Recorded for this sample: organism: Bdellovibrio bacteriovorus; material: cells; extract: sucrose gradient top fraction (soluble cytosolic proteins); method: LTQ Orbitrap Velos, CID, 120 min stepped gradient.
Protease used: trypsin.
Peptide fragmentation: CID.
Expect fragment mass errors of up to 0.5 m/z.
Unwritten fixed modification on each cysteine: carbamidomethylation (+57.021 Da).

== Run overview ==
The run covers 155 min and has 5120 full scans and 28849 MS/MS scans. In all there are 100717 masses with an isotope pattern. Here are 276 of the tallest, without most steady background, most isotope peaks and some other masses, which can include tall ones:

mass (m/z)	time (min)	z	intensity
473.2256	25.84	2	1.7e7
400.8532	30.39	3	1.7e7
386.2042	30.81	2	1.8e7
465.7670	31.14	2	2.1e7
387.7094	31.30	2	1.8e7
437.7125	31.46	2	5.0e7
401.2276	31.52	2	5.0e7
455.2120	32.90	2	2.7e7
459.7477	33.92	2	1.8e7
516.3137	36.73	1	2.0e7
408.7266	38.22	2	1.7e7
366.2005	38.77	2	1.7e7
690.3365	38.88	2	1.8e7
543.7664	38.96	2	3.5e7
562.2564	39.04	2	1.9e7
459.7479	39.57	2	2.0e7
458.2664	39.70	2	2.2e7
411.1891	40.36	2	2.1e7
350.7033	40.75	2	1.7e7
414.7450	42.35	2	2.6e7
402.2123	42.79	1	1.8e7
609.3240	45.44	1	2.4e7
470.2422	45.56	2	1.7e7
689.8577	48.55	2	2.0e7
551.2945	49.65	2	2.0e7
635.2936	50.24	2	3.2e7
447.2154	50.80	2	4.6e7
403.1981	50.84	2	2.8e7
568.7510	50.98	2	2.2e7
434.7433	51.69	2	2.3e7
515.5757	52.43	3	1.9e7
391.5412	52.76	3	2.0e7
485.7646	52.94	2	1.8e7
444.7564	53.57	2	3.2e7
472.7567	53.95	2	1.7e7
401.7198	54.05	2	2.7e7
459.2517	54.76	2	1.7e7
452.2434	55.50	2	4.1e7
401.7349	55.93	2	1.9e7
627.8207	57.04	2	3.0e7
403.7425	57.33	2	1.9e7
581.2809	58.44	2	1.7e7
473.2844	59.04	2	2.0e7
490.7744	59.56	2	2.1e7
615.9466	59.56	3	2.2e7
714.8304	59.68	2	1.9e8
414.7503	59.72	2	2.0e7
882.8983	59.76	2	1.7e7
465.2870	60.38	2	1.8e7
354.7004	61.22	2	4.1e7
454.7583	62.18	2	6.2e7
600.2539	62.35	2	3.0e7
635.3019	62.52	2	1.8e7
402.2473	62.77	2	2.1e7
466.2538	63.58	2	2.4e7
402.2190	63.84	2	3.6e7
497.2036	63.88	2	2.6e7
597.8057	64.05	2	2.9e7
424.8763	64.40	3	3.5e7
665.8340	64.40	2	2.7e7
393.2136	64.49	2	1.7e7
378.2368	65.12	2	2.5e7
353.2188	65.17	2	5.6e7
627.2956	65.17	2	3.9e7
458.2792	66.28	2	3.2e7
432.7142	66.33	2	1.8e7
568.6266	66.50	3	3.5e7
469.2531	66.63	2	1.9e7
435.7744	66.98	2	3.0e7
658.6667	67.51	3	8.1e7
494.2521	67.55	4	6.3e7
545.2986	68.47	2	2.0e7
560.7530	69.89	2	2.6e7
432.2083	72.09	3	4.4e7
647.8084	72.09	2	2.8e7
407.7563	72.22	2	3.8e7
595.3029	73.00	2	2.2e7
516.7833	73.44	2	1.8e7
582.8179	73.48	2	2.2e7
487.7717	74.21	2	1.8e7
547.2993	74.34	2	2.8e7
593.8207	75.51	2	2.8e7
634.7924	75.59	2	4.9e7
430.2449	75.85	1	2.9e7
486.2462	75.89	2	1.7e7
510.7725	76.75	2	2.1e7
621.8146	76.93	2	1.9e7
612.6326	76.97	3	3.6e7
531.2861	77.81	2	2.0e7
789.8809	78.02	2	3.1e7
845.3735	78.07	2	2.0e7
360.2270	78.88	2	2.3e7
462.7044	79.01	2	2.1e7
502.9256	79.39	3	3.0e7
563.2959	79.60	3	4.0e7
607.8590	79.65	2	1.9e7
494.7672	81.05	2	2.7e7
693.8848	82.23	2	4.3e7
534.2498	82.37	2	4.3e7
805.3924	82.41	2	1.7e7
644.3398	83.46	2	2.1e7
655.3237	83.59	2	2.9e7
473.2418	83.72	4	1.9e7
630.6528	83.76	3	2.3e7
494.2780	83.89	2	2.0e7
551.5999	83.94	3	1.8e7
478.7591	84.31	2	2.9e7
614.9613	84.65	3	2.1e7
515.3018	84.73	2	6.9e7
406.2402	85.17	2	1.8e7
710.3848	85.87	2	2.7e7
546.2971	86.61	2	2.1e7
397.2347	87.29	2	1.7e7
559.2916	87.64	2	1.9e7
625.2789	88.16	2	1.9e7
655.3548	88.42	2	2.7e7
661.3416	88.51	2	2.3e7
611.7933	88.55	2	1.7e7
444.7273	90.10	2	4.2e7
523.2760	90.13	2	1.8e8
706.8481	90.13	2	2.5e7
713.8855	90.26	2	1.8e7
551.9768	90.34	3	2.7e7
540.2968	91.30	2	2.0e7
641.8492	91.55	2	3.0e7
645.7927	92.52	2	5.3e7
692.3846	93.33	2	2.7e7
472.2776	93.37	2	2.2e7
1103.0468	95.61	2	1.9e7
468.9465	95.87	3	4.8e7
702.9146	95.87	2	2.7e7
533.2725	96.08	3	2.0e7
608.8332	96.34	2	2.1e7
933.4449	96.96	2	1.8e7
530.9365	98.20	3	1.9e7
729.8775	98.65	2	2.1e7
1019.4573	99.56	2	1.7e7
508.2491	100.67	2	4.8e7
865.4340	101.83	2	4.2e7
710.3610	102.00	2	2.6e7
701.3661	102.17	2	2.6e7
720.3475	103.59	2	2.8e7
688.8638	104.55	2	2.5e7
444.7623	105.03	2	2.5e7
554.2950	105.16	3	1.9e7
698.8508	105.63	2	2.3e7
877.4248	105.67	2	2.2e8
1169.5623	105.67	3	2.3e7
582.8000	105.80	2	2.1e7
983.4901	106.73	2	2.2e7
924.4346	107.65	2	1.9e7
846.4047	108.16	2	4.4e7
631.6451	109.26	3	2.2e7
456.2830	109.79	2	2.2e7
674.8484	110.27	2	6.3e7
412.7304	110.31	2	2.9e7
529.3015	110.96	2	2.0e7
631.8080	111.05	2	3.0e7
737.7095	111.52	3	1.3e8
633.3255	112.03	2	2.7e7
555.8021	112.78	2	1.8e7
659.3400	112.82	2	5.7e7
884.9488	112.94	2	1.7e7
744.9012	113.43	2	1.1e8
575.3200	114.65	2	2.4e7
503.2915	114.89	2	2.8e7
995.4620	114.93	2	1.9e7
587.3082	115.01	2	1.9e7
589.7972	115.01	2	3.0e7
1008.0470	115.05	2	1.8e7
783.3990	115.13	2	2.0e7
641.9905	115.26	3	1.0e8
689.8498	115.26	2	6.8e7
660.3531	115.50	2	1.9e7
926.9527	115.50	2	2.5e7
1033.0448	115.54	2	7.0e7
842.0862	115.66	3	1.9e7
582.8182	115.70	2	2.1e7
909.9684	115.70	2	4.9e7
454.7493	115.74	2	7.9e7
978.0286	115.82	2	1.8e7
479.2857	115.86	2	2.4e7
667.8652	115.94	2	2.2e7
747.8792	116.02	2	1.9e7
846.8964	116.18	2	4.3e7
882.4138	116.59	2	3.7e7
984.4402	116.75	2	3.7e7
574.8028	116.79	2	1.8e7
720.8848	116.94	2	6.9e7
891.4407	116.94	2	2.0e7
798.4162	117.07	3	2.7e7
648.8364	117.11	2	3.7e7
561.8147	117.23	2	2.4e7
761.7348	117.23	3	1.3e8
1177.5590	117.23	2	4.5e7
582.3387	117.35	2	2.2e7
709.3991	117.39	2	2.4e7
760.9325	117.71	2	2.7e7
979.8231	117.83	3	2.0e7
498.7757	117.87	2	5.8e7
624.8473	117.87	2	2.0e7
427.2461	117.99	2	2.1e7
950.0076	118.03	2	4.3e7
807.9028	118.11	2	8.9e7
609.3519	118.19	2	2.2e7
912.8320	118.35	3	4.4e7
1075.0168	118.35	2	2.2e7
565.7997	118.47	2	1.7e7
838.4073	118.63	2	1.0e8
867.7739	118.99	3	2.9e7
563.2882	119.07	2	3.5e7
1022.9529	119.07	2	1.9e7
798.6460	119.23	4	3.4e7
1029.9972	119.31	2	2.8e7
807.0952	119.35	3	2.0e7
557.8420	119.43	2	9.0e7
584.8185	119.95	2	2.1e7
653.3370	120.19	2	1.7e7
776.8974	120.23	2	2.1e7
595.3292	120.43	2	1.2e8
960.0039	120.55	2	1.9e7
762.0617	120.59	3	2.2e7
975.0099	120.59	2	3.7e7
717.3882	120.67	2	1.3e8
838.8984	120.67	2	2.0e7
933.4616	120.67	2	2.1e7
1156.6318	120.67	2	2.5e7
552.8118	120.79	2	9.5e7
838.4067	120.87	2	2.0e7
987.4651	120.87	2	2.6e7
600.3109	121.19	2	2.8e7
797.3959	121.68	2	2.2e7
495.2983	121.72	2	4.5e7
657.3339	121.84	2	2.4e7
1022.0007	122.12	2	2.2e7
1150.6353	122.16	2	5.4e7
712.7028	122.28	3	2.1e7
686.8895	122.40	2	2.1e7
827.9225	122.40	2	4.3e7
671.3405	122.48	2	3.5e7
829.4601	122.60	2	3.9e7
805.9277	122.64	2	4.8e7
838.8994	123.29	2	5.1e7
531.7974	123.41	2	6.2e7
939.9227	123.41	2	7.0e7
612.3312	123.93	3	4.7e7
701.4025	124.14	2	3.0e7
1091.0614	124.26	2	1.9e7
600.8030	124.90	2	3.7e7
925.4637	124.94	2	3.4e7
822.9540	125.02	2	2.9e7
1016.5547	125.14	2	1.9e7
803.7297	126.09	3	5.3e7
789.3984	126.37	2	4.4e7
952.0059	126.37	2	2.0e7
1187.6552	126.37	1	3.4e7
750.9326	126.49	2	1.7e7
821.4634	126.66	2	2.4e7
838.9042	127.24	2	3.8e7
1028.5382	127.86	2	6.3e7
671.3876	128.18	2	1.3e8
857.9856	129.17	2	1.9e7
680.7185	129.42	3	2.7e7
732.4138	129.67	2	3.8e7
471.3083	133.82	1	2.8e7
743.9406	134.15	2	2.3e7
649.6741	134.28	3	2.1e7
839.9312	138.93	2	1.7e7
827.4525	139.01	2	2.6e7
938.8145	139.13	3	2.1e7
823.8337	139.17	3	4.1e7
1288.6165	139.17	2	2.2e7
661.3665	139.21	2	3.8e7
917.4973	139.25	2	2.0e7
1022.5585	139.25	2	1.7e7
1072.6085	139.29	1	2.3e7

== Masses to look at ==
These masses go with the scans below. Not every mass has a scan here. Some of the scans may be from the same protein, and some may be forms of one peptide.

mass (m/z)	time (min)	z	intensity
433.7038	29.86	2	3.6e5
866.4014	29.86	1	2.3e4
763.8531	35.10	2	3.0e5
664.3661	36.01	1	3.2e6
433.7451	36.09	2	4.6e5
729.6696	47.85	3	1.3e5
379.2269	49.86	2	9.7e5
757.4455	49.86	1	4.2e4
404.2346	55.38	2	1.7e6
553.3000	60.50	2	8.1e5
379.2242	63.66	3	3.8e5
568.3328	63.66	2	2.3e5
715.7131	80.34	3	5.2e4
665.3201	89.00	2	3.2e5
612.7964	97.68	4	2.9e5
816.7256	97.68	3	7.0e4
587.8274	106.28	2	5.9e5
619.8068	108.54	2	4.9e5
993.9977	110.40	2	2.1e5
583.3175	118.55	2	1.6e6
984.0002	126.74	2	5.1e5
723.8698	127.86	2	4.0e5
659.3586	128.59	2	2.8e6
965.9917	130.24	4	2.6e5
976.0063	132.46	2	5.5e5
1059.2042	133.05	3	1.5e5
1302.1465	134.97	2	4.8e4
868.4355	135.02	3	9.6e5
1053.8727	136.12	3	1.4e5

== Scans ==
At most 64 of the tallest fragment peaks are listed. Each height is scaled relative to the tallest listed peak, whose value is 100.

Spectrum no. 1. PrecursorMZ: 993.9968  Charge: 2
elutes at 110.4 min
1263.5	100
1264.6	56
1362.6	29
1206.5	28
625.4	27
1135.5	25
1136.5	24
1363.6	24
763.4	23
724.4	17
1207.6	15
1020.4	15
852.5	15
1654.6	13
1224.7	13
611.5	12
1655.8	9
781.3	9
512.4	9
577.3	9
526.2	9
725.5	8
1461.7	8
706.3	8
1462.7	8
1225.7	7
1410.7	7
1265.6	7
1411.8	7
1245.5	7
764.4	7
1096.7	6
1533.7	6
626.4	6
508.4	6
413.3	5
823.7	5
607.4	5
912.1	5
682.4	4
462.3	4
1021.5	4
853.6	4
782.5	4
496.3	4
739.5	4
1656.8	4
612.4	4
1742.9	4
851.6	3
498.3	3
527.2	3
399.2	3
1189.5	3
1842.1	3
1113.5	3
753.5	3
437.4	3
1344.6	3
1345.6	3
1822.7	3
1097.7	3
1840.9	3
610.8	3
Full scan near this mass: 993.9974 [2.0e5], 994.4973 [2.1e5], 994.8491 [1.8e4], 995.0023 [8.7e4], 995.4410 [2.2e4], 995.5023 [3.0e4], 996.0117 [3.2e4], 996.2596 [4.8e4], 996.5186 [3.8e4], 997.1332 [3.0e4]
Peak annotations:
y4+: 462.3
y5+ +D: 577.3
y6+ +E: 706.3
y7+ +G: 763.4
y9+ +EQ: 1020.4
y10+ +D: 1135.5
y11+ +A: 1206.5
y12+ +G: 1263.5
y13+ +V: 1362.6
y14+ +V: 1461.7
b5+: 526.2
b6+ +V: 625.4
b7+ +V: 724.4
b8+ +G: 781.3
b9+ +A: 852.5
b11+ +DE: 1096.7
b12+ +Q: 1224.7
b14+ +GE: 1410.7
b16+ +DE: 1654.6
y11-NH3+: 1189.5
y12-H2O+: 1245.5
y13-H2O+: 1344.6
b4-H2O+: 437.4
b5-H2O+: 508.4
b6-H2O+: 607.4
a5+: 498.3
a8+: 753.5
b5+ iso1: 527.2
b6+ iso1: 626.4
b7+ iso1: 725.5
b8+ iso1: 782.5
b9+ iso1: 853.6
y9+ iso1: 1021.5
b11+ iso1: 1097.7
b12+ iso1: 1225.7
y12+ iso1: 1264.6
y13+ iso1: 1363.6
b14+ iso1: 1411.8
y14+ iso1: 1462.7
b16+ iso1: 1655.8
Suggested sequence: EVIIAVVGADEQGEDESVK - almost certain
Source protein: Histidine--tRNA ligase (hisS, P60913)

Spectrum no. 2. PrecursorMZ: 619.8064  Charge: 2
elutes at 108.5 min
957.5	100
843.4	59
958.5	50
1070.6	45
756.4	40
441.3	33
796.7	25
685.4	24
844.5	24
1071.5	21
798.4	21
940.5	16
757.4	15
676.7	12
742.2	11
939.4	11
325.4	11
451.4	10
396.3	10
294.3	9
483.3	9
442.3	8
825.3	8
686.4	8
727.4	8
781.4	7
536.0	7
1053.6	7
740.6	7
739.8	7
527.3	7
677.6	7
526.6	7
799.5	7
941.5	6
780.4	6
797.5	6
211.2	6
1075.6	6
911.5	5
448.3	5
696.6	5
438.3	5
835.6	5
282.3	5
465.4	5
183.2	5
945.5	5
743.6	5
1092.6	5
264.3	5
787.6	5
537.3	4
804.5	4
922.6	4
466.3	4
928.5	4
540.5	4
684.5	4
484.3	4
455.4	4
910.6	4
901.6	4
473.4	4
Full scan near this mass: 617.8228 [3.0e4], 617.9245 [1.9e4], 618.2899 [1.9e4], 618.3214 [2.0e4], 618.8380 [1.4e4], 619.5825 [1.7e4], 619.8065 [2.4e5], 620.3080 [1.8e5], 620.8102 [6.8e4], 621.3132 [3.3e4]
Peak annotations:
y2+ +FK: 294.3
y3+ +F: 441.3
y5+ +ED: 685.4
y6+ +A: 756.4
y7+ +S: 843.4
y8+ +N: 957.5
y9+ +L: 1070.6
b3+ +APL: 282.3
b4+ +N: 396.3
b5+ +S: 483.3
b8+ +AED: 798.4
b9+ +F: 945.5
b10+ +F: 1092.6
y8-H2O+: 939.4
y8-NH3+: 940.5
y9-NH3+: 1053.6
b3-H2O+: 264.3
b5-H2O+: 465.4
b6-NH3+: 537.3
b8-H2O+: 780.4
b8-NH3+: 781.4
b9-NH3+: 928.5
b10-NH3+: 1075.6
a5+: 455.4
y3+ iso1: 442.3
y5+ iso1: 686.4
y6+ iso1: 757.4
b8+ iso1: 799.5
y7+ iso1: 844.5
y8-NH3+ iso1: 941.5
y8+ iso1: 958.5
y9+ iso1: 1071.5
Suggested sequence: APLNSAEDFFK - almost certain
Source protein: Uncharacterized protein (Bd1829, Q6MM19)

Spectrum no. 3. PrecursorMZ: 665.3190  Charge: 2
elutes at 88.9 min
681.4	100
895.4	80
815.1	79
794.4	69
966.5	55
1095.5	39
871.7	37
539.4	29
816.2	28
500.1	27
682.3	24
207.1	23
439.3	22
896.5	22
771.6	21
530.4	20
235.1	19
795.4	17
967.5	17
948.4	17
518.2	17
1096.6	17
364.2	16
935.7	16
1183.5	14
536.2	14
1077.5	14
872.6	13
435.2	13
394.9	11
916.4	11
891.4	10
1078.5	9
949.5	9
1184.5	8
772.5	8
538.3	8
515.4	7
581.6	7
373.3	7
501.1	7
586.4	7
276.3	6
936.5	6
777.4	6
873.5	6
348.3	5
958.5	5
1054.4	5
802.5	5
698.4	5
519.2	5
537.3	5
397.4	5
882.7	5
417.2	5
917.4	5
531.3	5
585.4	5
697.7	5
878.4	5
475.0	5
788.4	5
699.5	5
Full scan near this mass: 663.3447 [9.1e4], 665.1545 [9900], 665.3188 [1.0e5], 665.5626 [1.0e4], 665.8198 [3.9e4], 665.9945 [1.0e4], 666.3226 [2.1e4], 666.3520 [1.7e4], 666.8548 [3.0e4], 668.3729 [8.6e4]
Peak annotations:
y2+ +EK: 276.3
y3+ +Y: 439.3
y5+ +NQ: 681.4
y6+ +L: 794.4
y7+ +T: 895.4
y8+ +A: 966.5
y9+ +E: 1095.5
b2+ +SF: 235.1
b3+ +E: 364.2
b4+ +A: 435.2
b5+ +T: 536.2
b8+ +LNQ: 891.4
b9+ +Y: 1054.4
b10+ +E: 1183.5
y6-NH3+: 777.4
y7-NH3+: 878.4
y8-H2O+: 948.4
y9-H2O+: 1077.5
y9-H2O++: 539.4
b4-H2O+: 417.2
b5-H2O+: 518.2
a2+: 207.1
b5-H2O+ iso1: 519.2
b5+ iso1: 537.3
y5+ iso1: 682.3
y6+ iso1: 795.4
y7+ iso1: 896.5
y8+ iso1: 967.5
y9+ iso1: 1096.6
b10+ iso1: 1184.5
Suggested sequence: SFEATLNQYEK - almost certain
Source protein: Uncharacterized protein (Bd1829, Q6MM19)

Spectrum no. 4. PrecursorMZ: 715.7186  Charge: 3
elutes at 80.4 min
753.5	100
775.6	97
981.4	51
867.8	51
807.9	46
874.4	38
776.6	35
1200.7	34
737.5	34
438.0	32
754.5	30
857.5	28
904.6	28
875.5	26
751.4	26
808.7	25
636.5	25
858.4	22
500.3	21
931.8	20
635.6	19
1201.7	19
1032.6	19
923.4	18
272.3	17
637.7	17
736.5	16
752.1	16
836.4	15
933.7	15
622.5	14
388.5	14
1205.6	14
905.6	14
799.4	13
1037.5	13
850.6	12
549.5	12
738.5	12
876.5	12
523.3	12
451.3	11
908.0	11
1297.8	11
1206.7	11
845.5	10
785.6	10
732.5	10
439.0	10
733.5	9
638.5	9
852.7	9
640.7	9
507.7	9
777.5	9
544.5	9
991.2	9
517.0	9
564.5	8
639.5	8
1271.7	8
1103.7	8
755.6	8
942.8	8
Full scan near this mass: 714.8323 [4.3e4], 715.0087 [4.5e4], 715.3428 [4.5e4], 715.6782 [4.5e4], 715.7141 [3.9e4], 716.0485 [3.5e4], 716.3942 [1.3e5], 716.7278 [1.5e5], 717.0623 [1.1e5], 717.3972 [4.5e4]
Peak annotations: nothing assigned
Suggested sequence: none found

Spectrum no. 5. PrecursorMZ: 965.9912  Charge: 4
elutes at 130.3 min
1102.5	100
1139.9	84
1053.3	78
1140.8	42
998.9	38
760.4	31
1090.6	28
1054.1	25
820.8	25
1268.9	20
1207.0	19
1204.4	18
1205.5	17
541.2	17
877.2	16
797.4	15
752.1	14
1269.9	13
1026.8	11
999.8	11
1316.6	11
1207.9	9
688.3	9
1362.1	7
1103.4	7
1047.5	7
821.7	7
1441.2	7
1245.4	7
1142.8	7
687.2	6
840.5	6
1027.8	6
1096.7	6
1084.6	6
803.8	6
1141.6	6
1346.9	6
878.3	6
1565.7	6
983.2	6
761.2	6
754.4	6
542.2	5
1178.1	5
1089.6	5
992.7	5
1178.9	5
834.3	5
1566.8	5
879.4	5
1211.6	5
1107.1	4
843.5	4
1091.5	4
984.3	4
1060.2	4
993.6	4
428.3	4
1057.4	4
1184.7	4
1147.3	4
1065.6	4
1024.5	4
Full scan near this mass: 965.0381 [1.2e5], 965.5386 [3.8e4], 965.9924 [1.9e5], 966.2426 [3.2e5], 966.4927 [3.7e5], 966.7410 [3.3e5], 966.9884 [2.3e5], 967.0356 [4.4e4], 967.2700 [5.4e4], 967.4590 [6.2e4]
Peak annotations:
y12+: 1346.9
y14++ +HR: 820.8
y15++ +I: 877.2
y17++ +VL: 983.2
y18++ +S: 1026.8
y20+++ +PE: 760.4
y21++ +E: 1204.4
y22++ +E: 1268.9
y27+++: 1053.3
y31+++: 1207.0
y21-H2O+++: 797.4
b5-NH3+: 541.2
b6-H2O+: 687.2
b6-NH3+: 688.3
b13-H2O+: 1565.7
y13++ or y6+: 752.1
b17++ or y26+++: 998.9
y20++ or y29+++: 1139.9
b5-NH3+ iso1: 542.2
b13-H2O+ iso1: 1566.8
Suggested sequence: QDSNLFYLTGWEEPESVLIHRPGLTPETVMFVR - almost certain
Source protein: Xaa-Pro aminopeptidase (pepP, Q6MR92)

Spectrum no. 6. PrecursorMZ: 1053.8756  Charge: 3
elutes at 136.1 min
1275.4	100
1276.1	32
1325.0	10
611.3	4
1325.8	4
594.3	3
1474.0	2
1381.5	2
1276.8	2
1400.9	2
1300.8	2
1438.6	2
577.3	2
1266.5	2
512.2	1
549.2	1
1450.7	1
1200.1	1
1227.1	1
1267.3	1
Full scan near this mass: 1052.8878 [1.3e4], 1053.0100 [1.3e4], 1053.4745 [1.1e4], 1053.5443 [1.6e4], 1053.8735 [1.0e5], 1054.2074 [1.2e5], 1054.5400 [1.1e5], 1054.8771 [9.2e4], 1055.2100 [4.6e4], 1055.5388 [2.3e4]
Peak annotations:
y24++: 1275.4
y25++ +V: 1325.0
y26++ +L: 1381.5
y28++ +AN: 1474.0
b6+: 611.3
b6-NH3+: 594.3
Suggested sequence: NVANLVPPYESNMGFHGVSAAIEFAVANLK - highly likely
Source protein: Carbonic anhydrase (cah, Q6MKW8)

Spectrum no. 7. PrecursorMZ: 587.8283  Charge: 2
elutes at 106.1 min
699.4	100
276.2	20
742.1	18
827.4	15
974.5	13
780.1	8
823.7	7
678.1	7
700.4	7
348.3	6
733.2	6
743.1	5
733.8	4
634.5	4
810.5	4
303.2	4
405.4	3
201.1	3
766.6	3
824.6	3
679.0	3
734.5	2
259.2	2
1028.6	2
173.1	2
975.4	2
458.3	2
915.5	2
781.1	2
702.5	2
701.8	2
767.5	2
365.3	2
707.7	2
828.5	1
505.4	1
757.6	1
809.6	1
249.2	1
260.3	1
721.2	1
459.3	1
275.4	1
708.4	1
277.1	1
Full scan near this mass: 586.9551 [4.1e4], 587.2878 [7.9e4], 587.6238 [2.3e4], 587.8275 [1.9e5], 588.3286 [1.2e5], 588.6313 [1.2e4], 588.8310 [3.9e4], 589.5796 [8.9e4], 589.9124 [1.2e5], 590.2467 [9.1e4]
Peak annotations:
y6+: 699.4
y7+ +Q: 827.4
y8+ +F: 974.5
b2+ +SL: 201.1
b3+ +F: 348.3
b8+: 915.5
b9+ +L: 1028.6
y7-NH3+: 810.5
y7-H2O++: 405.4
a2+: 173.1
y6+ iso1: 700.4
y7+ iso1: 828.5
y8+ iso1: 975.4
Suggested sequence: SLFQPENVLK - almost certain
Source protein: Carbonic anhydrase (cah, Q6MKW8)

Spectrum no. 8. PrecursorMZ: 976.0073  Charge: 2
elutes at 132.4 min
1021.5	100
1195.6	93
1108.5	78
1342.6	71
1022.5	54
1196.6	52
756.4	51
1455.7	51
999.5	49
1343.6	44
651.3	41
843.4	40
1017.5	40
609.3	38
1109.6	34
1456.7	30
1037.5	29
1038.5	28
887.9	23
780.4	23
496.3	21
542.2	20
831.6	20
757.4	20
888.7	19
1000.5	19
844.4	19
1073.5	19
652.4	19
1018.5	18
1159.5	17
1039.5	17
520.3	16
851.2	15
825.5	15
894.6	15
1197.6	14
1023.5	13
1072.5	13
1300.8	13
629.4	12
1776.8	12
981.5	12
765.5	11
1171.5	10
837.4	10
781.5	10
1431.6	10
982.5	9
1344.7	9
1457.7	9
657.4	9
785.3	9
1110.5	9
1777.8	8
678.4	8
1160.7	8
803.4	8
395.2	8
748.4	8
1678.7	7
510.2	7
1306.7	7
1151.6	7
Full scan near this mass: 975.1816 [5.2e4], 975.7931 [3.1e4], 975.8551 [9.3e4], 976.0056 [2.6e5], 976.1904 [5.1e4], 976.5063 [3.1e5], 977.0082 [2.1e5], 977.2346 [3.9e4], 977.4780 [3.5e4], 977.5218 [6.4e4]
Peak annotations:
y4+: 520.3
y5+ +M: 651.3
y6+ +E: 780.4
y7+ +G: 837.4
y9+ +SP: 1021.5
y10+ +S: 1108.5
y11+ +S: 1195.6
y12+ +F: 1342.6
y13+ +L: 1455.7
b5+: 496.3
b6+ +L: 609.3
b7+ +F: 756.4
b8+ +S: 843.4
b10+ +SS: 1017.5
b12+ +PG: 1171.5
b13+ +E: 1300.8
b14+ +M: 1431.6
b17+ +FVV: 1776.8
b8-H2O+: 825.5
b10-H2O+: 999.5
y5+ iso1: 652.4
b7+ iso1: 757.4
y6+ iso1: 781.5
b8+ iso1: 844.4
b10-H2O+ iso1: 1000.5
b10+ iso1: 1018.5
y9+ iso1: 1022.5
y10+ iso1: 1109.6
y11+ iso1: 1196.6
y12+ iso1: 1343.6
y13+ iso1: 1456.7
b17+ iso1: 1777.8
Suggested sequence: VDPAILFSSSPGEMFVVR - almost certain
Source protein: Carbonic anhydrase (cah, Q6MKW8)

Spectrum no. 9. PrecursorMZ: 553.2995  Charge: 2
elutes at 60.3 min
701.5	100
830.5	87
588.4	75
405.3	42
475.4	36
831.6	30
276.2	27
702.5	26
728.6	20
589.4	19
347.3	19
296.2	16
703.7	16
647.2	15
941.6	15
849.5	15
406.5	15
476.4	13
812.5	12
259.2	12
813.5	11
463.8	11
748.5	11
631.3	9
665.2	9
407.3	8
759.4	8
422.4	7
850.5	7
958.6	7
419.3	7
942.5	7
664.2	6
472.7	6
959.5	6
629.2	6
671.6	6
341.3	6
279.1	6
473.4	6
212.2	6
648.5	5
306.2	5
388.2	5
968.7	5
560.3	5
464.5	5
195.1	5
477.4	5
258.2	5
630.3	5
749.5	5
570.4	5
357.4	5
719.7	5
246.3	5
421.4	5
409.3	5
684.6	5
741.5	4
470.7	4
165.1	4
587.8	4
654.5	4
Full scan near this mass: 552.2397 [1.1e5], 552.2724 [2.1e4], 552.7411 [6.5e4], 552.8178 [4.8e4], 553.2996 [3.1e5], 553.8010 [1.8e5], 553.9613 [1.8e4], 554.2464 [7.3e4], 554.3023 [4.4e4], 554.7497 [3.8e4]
Peak annotations:
y2+ +VK: 246.3
y3+ +T: 347.3
y4+ +Q: 475.4
y5+ +L: 588.4
y6+ +I: 701.5
y7+ +E: 830.5
y8+ +Q: 958.6
b2+ +M[Oxidation]Q: 276.2
b3+ +E: 405.3
b5+ +IL: 631.3
b6+ +Q: 759.4
b8+ +TV: 959.5
y5-H2O+: 570.4
y6-NH3+: 684.6
y7-H2O+: 812.5
b2-H2O+: 258.2
b2-NH3+: 259.2
b3-NH3+: 388.2
b6-H2O+: 741.5
b8-H2O+ or y8-NH3+: 941.6
y4+ iso1: 476.4
y5+ iso1: 589.4
y6+ iso1: 702.5
y7+ iso1: 831.6
Suggested sequence: M[Oxidation]QEILQTVK - almost certain
Source protein: Xaa-Pro aminopeptidase (pepP, Q6MR92)

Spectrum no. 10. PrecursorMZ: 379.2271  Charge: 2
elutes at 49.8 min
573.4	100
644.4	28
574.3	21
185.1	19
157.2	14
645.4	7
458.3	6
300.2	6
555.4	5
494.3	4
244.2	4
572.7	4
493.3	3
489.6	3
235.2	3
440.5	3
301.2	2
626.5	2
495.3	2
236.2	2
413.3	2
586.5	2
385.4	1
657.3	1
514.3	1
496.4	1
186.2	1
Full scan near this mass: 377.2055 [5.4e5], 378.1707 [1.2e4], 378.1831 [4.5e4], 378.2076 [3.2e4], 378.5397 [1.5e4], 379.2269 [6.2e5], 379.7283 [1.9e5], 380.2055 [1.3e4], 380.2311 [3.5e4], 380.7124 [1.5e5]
Peak annotations:
y2+ +PK: 244.2
y4+ +LT: 458.3
y5+ +D: 573.4
y6+ +A: 644.4
b2+ +LA: 185.1
b3+ +D: 300.2
y4-H2O+: 440.5
y5-H2O+: 555.4
a2+: 157.2
y5+ iso1: 574.3
y6+ iso1: 645.4
Suggested sequence: LADLTPK - almost certain
Source protein: Histidine--tRNA ligase (hisS, P60913) (or a close relative)

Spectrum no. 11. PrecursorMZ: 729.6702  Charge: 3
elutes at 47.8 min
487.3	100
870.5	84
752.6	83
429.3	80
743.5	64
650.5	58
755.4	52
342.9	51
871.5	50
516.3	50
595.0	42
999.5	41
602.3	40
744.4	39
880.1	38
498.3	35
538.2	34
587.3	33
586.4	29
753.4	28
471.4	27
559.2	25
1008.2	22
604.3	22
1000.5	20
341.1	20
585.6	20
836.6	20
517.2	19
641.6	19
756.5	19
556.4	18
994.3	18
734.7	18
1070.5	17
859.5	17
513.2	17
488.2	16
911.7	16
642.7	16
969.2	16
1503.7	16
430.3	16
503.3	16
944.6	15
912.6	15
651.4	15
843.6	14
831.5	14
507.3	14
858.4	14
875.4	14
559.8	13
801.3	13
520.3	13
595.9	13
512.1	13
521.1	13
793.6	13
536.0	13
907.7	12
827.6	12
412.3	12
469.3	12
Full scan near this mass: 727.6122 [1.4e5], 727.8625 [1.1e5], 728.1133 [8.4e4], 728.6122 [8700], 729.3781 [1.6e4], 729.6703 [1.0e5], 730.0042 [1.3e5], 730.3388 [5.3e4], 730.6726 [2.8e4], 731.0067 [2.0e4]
Peak annotations:
y4+: 429.3
y5+ +S: 516.3
y6+ +A: 587.3
y7++ +P: 342.9
y8+ +A: 755.4
y9+ +D: 870.5
y10+ +E: 999.5
y11+ +A: 1070.5
y11++: 536.0
y16++: 793.6
b4+: 471.4
b5+ +M: 602.3
b8+ +TGD: 875.4
b10++ +NQ: 559.2
b11++ +A: 595.0
b14+ +EDA: 1503.7
b14++: 752.6
b15++ +P: 801.3
b16++ +A: 836.6
b17++ +S: 880.1
y5-H2O+: 498.3
b8-NH3+: 858.4
b12-H2O++: 650.5
b16-H2O++: 827.6
y4+ iso1: 430.3
y5+ iso1: 517.2
y8+ iso1: 756.5
y9+ iso1: 871.5
y10+ iso1: 1000.5
Suggested sequence: KQDVMTGDNQAEDAPASPNAK - almost certain
Source protein: Uncharacterized protein (Bd1829, Q6MM19)

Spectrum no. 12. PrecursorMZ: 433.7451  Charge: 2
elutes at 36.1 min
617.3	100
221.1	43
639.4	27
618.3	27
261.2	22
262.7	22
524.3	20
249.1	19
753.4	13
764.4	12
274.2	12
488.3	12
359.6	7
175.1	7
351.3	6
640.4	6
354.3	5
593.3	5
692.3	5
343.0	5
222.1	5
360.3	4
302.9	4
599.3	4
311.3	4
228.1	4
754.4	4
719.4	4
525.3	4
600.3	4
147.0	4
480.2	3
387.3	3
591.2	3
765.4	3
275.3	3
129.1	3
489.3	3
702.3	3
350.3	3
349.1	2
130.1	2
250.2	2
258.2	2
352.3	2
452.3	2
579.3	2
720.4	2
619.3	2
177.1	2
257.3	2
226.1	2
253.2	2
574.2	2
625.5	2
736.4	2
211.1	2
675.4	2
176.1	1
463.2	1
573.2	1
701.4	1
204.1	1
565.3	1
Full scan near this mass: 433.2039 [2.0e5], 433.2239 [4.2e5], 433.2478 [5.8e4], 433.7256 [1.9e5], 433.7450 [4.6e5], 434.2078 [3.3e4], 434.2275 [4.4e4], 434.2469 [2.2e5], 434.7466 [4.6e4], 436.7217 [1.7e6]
Peak annotations:
y1+ +R: 175.1
y2+ +V: 274.2
y3+ +L: 387.3
y4+ +H: 524.3
y4++: 262.7
y5+ +D: 639.4
y6+ +N: 753.4
b2+ +IN: 228.1
b4+ +DH: 480.2
b5+ +L: 593.3
b6+ +V: 692.3
y4+ iso1: 525.3
y5+ iso1: 640.4
y6+ iso1: 754.4
Suggested sequence: INDHLVR - almost certain
Source protein: Histidine--tRNA ligase (hisS, P60913)

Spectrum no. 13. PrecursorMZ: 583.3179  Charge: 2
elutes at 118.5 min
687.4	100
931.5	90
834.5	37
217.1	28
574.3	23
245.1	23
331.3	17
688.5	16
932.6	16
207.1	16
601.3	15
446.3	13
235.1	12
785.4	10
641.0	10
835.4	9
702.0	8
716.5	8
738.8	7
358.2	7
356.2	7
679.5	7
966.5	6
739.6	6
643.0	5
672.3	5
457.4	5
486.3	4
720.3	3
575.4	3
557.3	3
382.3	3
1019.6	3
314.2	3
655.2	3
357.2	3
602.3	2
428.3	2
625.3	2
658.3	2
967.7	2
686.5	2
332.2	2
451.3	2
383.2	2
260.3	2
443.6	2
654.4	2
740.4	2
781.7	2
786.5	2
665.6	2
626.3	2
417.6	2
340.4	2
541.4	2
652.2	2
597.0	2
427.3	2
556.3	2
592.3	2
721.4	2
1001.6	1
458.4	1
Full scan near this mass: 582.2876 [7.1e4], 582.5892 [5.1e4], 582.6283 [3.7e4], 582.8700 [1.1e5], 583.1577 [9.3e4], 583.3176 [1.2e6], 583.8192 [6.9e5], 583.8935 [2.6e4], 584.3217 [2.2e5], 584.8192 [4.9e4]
Peak annotations:
y2+ +IK: 260.3
y3+ +A: 331.3
y4+ +D: 446.3
y6+ +IQ: 687.4
y7+ +F: 834.5
y8+ +P: 931.5
b2+ +SF: 235.1
b5+ +PFI: 592.3
b6+ +Q: 720.3
b7+ +D: 835.4
b9+ +AI: 1019.6
y4-H2O+: 428.3
y5-H2O+: 556.3
y5-NH3+: 557.3
b2-H2O+: 217.1
a2+: 207.1
a4+: 451.3
y6+ iso1: 688.5
b6+ iso1: 721.4
y8+ iso1: 932.6
Suggested sequence: SFPFIQDAIK - almost certain
Source protein: Carbonic anhydrase (cah, Q6MKW8)

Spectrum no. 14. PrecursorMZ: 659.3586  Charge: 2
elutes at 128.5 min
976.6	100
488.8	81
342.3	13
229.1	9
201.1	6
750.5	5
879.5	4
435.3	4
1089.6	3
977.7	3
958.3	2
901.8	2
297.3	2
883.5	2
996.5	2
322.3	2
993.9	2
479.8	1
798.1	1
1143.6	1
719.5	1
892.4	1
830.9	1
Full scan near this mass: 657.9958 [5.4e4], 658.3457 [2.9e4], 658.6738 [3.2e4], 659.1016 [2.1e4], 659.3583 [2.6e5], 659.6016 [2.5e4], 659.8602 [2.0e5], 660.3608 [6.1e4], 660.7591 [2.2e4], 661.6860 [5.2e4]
Peak annotations:
y3+ +LFR: 435.3
y6+ +DSI: 750.5
y7+ +E: 879.5
y8+ +P: 976.6
y8++: 488.8
y9+ +L: 1089.6
b2+ +DL: 229.1
b3+ +L: 342.3
b8+: 883.5
b9+ +L: 996.5
b10+ +F: 1143.6
a2+: 201.1
y8+ iso1: 977.7
Suggested sequence: DLLPEDSILFR - more likely than not or DLLPEDSLLFR - less likely
Mass alone cannot separate the I and L versions.
Source protein: Histidine--tRNA ligase (hisS, P60913)

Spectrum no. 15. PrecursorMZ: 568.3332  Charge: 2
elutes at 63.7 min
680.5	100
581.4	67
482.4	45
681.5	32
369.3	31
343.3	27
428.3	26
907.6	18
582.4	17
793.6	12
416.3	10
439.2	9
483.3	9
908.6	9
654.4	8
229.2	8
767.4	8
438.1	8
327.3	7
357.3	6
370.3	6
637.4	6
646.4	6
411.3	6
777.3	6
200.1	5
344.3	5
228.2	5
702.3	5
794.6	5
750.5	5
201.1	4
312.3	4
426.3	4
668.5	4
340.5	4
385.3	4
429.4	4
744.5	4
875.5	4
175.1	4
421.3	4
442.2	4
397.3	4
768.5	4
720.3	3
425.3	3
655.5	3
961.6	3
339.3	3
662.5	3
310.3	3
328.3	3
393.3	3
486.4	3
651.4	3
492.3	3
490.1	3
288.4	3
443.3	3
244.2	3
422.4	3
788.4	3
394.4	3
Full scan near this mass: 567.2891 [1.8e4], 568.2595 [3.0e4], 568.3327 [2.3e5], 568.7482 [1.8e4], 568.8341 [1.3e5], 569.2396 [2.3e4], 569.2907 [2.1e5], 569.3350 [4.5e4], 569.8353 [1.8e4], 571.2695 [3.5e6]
Peak annotations:
y1+ +R: 175.1
y2+ +H: 312.3
y3+ +G: 369.3
y4+ +L: 482.4
y5+ +V: 581.4
y6+ +V: 680.5
y7+ +I: 793.6
y7++: 397.3
y8+ +N: 907.6
b2+ +VE: 229.2
b3+ +N: 343.3
b6+ +IVV: 654.4
b9+ +LGH: 961.6
y6-H2O+: 662.5
b4-NH3+: 439.2
b6-NH3+: 637.4
b7-NH3+: 750.5
a4+: 428.3
y3+ iso1: 370.3
y4+ iso1: 483.3
y5+ iso1: 582.4
b6+ iso1: 655.5
y6+ iso1: 681.5
y7+ iso1: 794.6
y8+ iso1: 908.6
Suggested sequence: VENIVVLGHR - almost certain
Source protein: Carbonic anhydrase (cah, Q6MKW8)

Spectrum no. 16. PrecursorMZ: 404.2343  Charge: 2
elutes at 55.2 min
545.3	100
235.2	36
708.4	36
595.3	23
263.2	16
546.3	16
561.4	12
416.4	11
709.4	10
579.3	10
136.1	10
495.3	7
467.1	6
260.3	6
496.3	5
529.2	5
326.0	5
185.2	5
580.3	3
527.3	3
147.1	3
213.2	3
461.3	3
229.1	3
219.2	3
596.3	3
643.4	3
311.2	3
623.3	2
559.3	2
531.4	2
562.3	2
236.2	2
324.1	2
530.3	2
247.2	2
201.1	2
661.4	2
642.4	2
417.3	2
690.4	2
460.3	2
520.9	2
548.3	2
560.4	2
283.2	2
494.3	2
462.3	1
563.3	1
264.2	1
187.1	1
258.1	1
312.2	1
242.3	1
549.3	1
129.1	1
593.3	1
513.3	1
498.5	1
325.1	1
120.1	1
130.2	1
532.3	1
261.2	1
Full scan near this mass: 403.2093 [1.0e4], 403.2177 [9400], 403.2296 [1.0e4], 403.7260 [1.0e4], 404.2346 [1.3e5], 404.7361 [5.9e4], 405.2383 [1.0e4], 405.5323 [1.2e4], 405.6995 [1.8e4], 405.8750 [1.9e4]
Peak annotations:
y1+ +K: 147.1
y2+ +L: 260.3
y4+ +GV: 416.4
y5+ +E: 545.3
y6+ +Y: 708.4
b2+ +VY: 263.2
b6+: 661.4
y5-H2O+: 527.3
b6-H2O+: 643.4
a2+: 235.2
Imm-Y: 136.1
y4+ iso1: 417.3
y5+ iso1: 546.3
y6+ iso1: 709.4
Suggested sequence: VYEGVLK - more likely than not
Source protein: Xaa-Pro aminopeptidase (pepP, Q6MR92), if the peptide is right

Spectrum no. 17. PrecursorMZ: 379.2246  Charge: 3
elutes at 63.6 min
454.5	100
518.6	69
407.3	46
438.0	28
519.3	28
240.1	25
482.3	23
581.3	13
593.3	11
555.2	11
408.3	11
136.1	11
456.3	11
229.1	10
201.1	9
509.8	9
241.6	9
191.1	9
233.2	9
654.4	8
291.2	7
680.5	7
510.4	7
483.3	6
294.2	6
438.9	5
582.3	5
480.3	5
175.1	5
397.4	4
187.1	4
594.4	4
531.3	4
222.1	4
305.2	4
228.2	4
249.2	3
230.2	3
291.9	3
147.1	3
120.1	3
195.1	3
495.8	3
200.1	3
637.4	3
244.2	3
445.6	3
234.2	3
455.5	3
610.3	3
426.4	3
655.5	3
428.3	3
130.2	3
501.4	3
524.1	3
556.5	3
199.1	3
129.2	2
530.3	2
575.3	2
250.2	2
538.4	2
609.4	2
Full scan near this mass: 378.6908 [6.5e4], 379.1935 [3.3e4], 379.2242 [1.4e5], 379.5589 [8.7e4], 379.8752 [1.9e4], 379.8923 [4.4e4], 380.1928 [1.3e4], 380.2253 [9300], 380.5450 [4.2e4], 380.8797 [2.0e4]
The same neutral mass as scan 15, at another charge and at about the same time. Shared peaks include scan 15's b2+, b6+, y1+, y4+, y5+ and y6+.
Peak annotations:
y1+ +R: 175.1
y4+ +LGH: 482.3
y4++: 241.6
y5+ +V: 581.3
y5++: 291.2
y6+ +V: 680.5
y8++ +NI: 454.5
y9++ +E: 518.6
b2+ +VE: 229.1
b4+ +NI: 456.3
b5+ +V: 555.2
b6+ +V: 654.4
y2-H2O+: 294.2
a2+: 201.1
y4+ iso1: 483.3
y5+ iso1: 582.3
b6+ iso1: 655.5
Suggested sequence: VENIVVLGHR - almost certain
Source protein: Carbonic anhydrase (cah, Q6MKW8)

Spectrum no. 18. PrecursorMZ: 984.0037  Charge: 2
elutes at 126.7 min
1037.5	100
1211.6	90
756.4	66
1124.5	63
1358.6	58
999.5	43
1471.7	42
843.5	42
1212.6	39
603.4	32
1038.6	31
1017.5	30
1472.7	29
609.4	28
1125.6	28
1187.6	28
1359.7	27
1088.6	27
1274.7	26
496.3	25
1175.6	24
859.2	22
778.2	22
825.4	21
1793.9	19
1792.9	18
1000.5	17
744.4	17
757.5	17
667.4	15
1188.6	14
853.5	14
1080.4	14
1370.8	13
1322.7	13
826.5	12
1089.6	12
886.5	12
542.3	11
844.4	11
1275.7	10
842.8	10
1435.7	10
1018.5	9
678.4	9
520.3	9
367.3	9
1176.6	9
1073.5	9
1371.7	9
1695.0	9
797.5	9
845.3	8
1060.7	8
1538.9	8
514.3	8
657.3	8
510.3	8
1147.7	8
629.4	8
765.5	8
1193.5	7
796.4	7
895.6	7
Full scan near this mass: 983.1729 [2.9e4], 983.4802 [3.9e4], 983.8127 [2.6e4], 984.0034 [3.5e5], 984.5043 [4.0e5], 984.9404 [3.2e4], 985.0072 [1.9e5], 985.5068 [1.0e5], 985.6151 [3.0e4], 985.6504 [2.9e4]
Against scan 8, this peptide measures about 15.99 Da heavier. The peaks in common include scan 8's b5+, b6+, b7+, b8+, b10+ and y4+. Shifted by that mass: that scan's b17+ to 1792.9, y5+ to 667.4, y6+ to 796.4, y7+ to 853.5, y9+ to 1037.5.
Peak annotations:
y4+: 520.3
y5+ +M[Oxidation]: 667.4
y6+ +E: 796.4
y7+ +G: 853.5
y9+ +SP: 1037.5
y10+ +S: 1124.5
y11+ +S: 1211.6
y12+ +F: 1358.6
y13+ +L: 1471.7
b5+: 496.3
b6+ +L: 609.4
b7+ +F: 756.4
b8+ +S: 843.5
b10+ +SS: 1017.5
b17+: 1792.9
y9-H2O++: 510.3
y11-H2O+: 1193.5
b8-H2O+: 825.4
b10-H2O+: 999.5
b7+ iso1: 757.5
b8-H2O+ iso1: 826.5
b8+ iso1: 844.4
b10-H2O+ iso1: 1000.5
b10+ iso1: 1018.5
y9+ iso1: 1038.6
y10+ iso1: 1125.6
y11+ iso1: 1212.6
y12+ iso1: 1359.7
y13+ iso1: 1472.7
b17+ iso1: 1793.9
Suggested sequence: VDPAILFSSSPGEM[Oxidation]FVVR - almost certain
Source protein: Carbonic anhydrase (cah, Q6MKW8)

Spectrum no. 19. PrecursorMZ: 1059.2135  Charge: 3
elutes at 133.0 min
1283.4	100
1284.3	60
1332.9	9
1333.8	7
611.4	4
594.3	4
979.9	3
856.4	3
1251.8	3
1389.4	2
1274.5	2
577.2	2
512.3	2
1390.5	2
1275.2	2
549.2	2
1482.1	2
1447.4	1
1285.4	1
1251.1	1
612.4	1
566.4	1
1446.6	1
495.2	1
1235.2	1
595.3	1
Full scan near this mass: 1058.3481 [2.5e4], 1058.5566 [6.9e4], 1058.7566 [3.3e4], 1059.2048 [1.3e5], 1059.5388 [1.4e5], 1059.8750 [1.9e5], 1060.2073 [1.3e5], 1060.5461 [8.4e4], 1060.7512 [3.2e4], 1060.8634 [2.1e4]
Relative to scan 6, this peptide measures about 16.01 Da heavier. Recurring here: that scan's b6+. Moved by the same mass, divided by the ion's charge: scan 6's y24++ to 1283.4, y26++ to 1389.4.
Peak annotations:
y24++: 1283.4
y26++ +LV: 1389.4
b5+: 512.3
b6+ +V: 611.4
b6-NH3+: 594.3
y13+ or y25++: 1332.9
b6-NH3+ iso1: 595.3
b6+ iso1: 612.4
Suggested sequence: NVANLVPPYESNM[Oxidation]GFHGVSAAIEFAVANLK - about even
Source protein: Carbonic anhydrase (cah, Q6MKW8), if the peptide is right

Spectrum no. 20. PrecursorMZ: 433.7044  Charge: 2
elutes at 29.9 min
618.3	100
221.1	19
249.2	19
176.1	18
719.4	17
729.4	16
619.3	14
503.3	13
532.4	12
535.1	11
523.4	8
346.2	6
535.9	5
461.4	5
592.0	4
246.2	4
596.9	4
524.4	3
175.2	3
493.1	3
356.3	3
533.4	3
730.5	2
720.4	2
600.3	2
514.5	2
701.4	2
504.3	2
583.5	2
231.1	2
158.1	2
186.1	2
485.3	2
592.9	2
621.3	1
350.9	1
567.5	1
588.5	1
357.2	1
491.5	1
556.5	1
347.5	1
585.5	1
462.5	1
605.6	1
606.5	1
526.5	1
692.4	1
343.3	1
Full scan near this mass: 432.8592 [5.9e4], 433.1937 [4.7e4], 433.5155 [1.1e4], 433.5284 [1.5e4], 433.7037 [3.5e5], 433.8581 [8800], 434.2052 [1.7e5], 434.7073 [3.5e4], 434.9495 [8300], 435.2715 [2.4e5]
Peak annotations:
y1+ +R: 175.2
y2+ +A: 246.2
y4+ +EQ: 503.3
y5+ +D: 618.3
y6+ +T: 719.4
b2+ +FT: 249.2
b4+ +DE: 493.1
y3-H2O+: 356.3
y5-H2O+: 600.3
y6-H2O+: 701.4
b3-H2O+: 346.2
a2+: 221.1
y4+ iso1: 504.3
y5+ iso1: 619.3
y6+ iso1: 720.4
Suggested sequence: FTDEQAR - almost certain
Source protein: Xaa-Pro aminopeptidase (pepP, Q6MR92)

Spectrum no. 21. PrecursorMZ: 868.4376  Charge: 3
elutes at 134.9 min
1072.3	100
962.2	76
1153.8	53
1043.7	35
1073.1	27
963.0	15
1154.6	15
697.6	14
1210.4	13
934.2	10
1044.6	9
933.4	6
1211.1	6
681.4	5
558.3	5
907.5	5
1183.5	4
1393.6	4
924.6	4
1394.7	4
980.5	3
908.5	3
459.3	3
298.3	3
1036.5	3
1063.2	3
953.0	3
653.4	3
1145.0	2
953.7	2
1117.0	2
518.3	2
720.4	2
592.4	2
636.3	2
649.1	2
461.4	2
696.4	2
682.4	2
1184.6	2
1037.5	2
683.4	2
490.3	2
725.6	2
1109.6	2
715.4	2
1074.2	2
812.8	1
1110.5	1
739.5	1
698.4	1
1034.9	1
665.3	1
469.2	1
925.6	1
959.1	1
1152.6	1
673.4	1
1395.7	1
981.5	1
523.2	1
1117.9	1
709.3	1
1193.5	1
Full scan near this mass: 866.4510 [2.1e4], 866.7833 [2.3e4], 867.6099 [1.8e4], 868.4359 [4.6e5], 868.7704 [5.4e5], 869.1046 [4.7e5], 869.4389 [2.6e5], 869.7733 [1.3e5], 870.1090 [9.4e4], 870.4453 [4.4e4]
Peak annotations:
y3+ +FHR: 459.3
y4+ +V: 558.3
y7+ +FSD: 907.5
y8+ +E: 1036.5
y9+ +F: 1183.5
y9++: 592.4
y11+ +PI: 1393.6
y11++: 697.6
y15++: 933.4
y16++ +G: 962.2
y17++ +Y: 1043.7
y18++ +G: 1072.3
y19++ +Y: 1153.8
y20++ +L: 1210.4
b3+ +ALL: 298.3
b5+ +YG: 518.3
b6+ +Y: 681.4
b9+ +GEI: 980.5
y15-H2O++: 924.6
y16-H2O++: 953.0
y18-H2O++: 1063.2
b7-H2O+: 720.4
a6+: 653.4
b6+ iso1: 682.4
y7+ iso1: 908.5
b9+ iso1: 981.5
y8+ iso1: 1037.5
y9+ iso1: 1184.6
y11+ iso1: 1394.7
Suggested sequence: ALLYGYGEIETPIFEFSDVFHR - highly likely or AILYGYGEIETPIFEFSDVFHR - less likely
Mass alone cannot separate the I and L versions.
Source protein: Histidine--tRNA ligase (hisS, P60913)

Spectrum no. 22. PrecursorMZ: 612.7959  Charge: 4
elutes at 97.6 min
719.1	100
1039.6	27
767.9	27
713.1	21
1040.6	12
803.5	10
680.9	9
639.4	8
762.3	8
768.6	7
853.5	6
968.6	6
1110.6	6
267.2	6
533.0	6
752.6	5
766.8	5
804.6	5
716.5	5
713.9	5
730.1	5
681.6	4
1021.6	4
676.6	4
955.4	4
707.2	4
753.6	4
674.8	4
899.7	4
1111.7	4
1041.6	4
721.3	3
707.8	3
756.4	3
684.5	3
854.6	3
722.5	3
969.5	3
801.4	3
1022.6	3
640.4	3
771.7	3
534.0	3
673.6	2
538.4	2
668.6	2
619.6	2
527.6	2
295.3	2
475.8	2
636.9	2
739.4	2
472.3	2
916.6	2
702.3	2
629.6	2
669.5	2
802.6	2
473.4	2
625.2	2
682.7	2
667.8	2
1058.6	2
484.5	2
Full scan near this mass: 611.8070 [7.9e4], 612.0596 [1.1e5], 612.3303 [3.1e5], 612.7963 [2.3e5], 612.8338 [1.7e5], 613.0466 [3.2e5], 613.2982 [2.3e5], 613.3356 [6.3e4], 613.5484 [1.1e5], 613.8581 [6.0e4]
Peak annotations:
y7+: 716.5
y8+ +S: 803.5
y9+ +L: 916.6
y10++ +H: 527.6
y12++ +YE: 673.6
y18+++: 680.9
y19+++ +N: 719.1
y20+++ +F: 767.9
b2+ +FF: 295.3
b7+: 853.5
a2+: 267.2
b16-H2O+++ or b16-NH3+++: 639.4
y19-H2O+++ or y19-NH3+++: 713.1
y8+ iso1: 804.6
b7+ iso1: 854.6
Suggested sequence: FFNNQDSHLYEHLSSIGQSPK - highly likely
Source protein: Carbonic anhydrase (cah, Q6MKW8)

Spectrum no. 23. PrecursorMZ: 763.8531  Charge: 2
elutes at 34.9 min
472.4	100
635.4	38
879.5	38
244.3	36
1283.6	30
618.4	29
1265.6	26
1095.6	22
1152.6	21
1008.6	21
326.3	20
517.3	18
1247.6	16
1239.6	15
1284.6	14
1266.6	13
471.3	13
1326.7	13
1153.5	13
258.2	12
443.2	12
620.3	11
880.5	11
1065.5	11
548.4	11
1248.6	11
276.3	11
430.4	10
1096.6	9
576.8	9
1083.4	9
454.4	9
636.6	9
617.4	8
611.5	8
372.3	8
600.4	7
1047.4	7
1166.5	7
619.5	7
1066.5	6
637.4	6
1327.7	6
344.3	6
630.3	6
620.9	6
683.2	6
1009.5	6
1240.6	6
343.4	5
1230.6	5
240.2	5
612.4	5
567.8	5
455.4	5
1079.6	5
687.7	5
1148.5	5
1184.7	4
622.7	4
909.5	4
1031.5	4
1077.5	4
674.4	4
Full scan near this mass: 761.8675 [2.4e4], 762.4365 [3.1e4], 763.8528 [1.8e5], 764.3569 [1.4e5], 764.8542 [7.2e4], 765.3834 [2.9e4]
Peak annotations:
y2+ +PK: 244.3
y3+ +V: 343.4
y4+ +S: 430.4
y5+ +S: 517.3
y6+ +T: 618.4
y8+ +NM[Oxidation]: 879.5
y9+ +E: 1008.6
y10+ +S: 1095.6
y10++: 548.4
y11+ +G: 1152.6
y11++: 576.8
y12+ +S: 1239.6
y13+ +S: 1326.7
b9+: 909.5
b12+ +TSS: 1184.7
b13+ +V: 1283.6
y3-NH3+: 326.3
y6-H2O+: 600.4
y10-H2O+: 1077.5
y11-H2O++: 567.8
y12-H2O++: 611.5
b7-H2O+: 630.3
b11-H2O+: 1079.6
b12-H2O+: 1166.5
b13-H2O+: 1265.6
y12++ or a7+: 620.3
y6+ iso1: 619.5
y8+ iso1: 880.5
y9+ iso1: 1009.5
y10+ iso1: 1096.6
y11+ iso1: 1153.5
y12+ iso1: 1240.6
b13+ iso1: 1284.6
y13+ iso1: 1327.7
Suggested sequence: VTSSGSENM[Oxidation]TSSVPK - almost certain
Source protein: Xaa-Pro aminopeptidase (pepP, Q6MR92)

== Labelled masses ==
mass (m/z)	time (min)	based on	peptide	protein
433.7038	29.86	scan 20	FTDEQAR	pepP
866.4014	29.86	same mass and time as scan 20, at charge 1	FTDEQAR	pepP
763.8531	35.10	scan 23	VTSSGSENM[Oxidation]TSSVPK	pepP
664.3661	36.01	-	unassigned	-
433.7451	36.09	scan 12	INDHLVR	hisS
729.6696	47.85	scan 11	KQDVMTGDNQAEDAPASPNAK	Uncharacterized protein (Q6MM19)
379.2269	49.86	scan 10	LADLTPK	hisS (or a close relative)
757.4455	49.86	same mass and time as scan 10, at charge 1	LADLTPK	hisS (or a close relative)
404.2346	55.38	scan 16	VYEGVLK (uncertain)	pepP, if the peptide is right
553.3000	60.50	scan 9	M[Oxidation]QEILQTVK	pepP
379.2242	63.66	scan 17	VENIVVLGHR	cah
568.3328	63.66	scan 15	VENIVVLGHR	cah
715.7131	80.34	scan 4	unassigned	-
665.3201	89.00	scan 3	SFEATLNQYEK	Uncharacterized protein (Q6MM19)
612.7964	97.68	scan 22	FFNNQDSHLYEHLSSIGQSPK	cah
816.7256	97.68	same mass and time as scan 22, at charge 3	FFNNQDSHLYEHLSSIGQSPK	cah
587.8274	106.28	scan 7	SLFQPENVLK	cah
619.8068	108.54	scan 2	APLNSAEDFFK	Uncharacterized protein (Q6MM19)
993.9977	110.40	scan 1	EVIIAVVGADEQGEDESVK	hisS
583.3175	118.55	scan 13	SFPFIQDAIK	cah
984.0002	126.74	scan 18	VDPAILFSSSPGEM[Oxidation]FVVR	cah
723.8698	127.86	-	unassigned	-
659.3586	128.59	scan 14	DLLPEDSILFR (I or L uncertain)	hisS
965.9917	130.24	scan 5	QDSNLFYLTGWEEPESVLIHRPGLTPETVMFVR	pepP
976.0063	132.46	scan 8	VDPAILFSSSPGEMFVVR	cah
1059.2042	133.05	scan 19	NVANLVPPYESNM[Oxidation]GFHGVSAAIEFAVANLK (uncertain)	cah, if the peptide is right
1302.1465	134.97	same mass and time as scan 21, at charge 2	ALLYGYGEIETPIFEFSDVFHR	hisS
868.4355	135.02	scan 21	ALLYGYGEIETPIFEFSDVFHR	hisS
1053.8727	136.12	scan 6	NVANLVPPYESNMGFHGVSAAIEFAVANLK	cah

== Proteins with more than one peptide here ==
- Scans 1, 10, 12, 14 and 21: 5 peptides of Histidine--tRNA ligase (hisS, P60913). These scans cover residues 13-23, 33-54, 253-259, 312-318 and 325-343 of its 416 residues. 1 of the peptides could also come from a close relative.
- Scans 2, 3 and 11: 3 peptides of Uncharacterized protein (Bd1829, Q6MM19). These scans cover residues 16-26, 54-64 and 105-125 of its 136 residues.
- Scans 5, 9, 20 and 23: 4 peptides of Xaa-Pro aminopeptidase (pepP, Q6MR92). These scans cover residues 48-80, 142-150, 283-289 and 414-428 of its 440 residues. Scan 16 may belong here too.
- Scans 6, 7, 8, 13, 15, 17, 18 and 22: 6 peptides of Carbonic anhydrase (cah, Q6MKW8). These scans cover residues 42-62, 73-130, 137-146 and 194-203 of its 245 residues. Scan 19 may belong here too.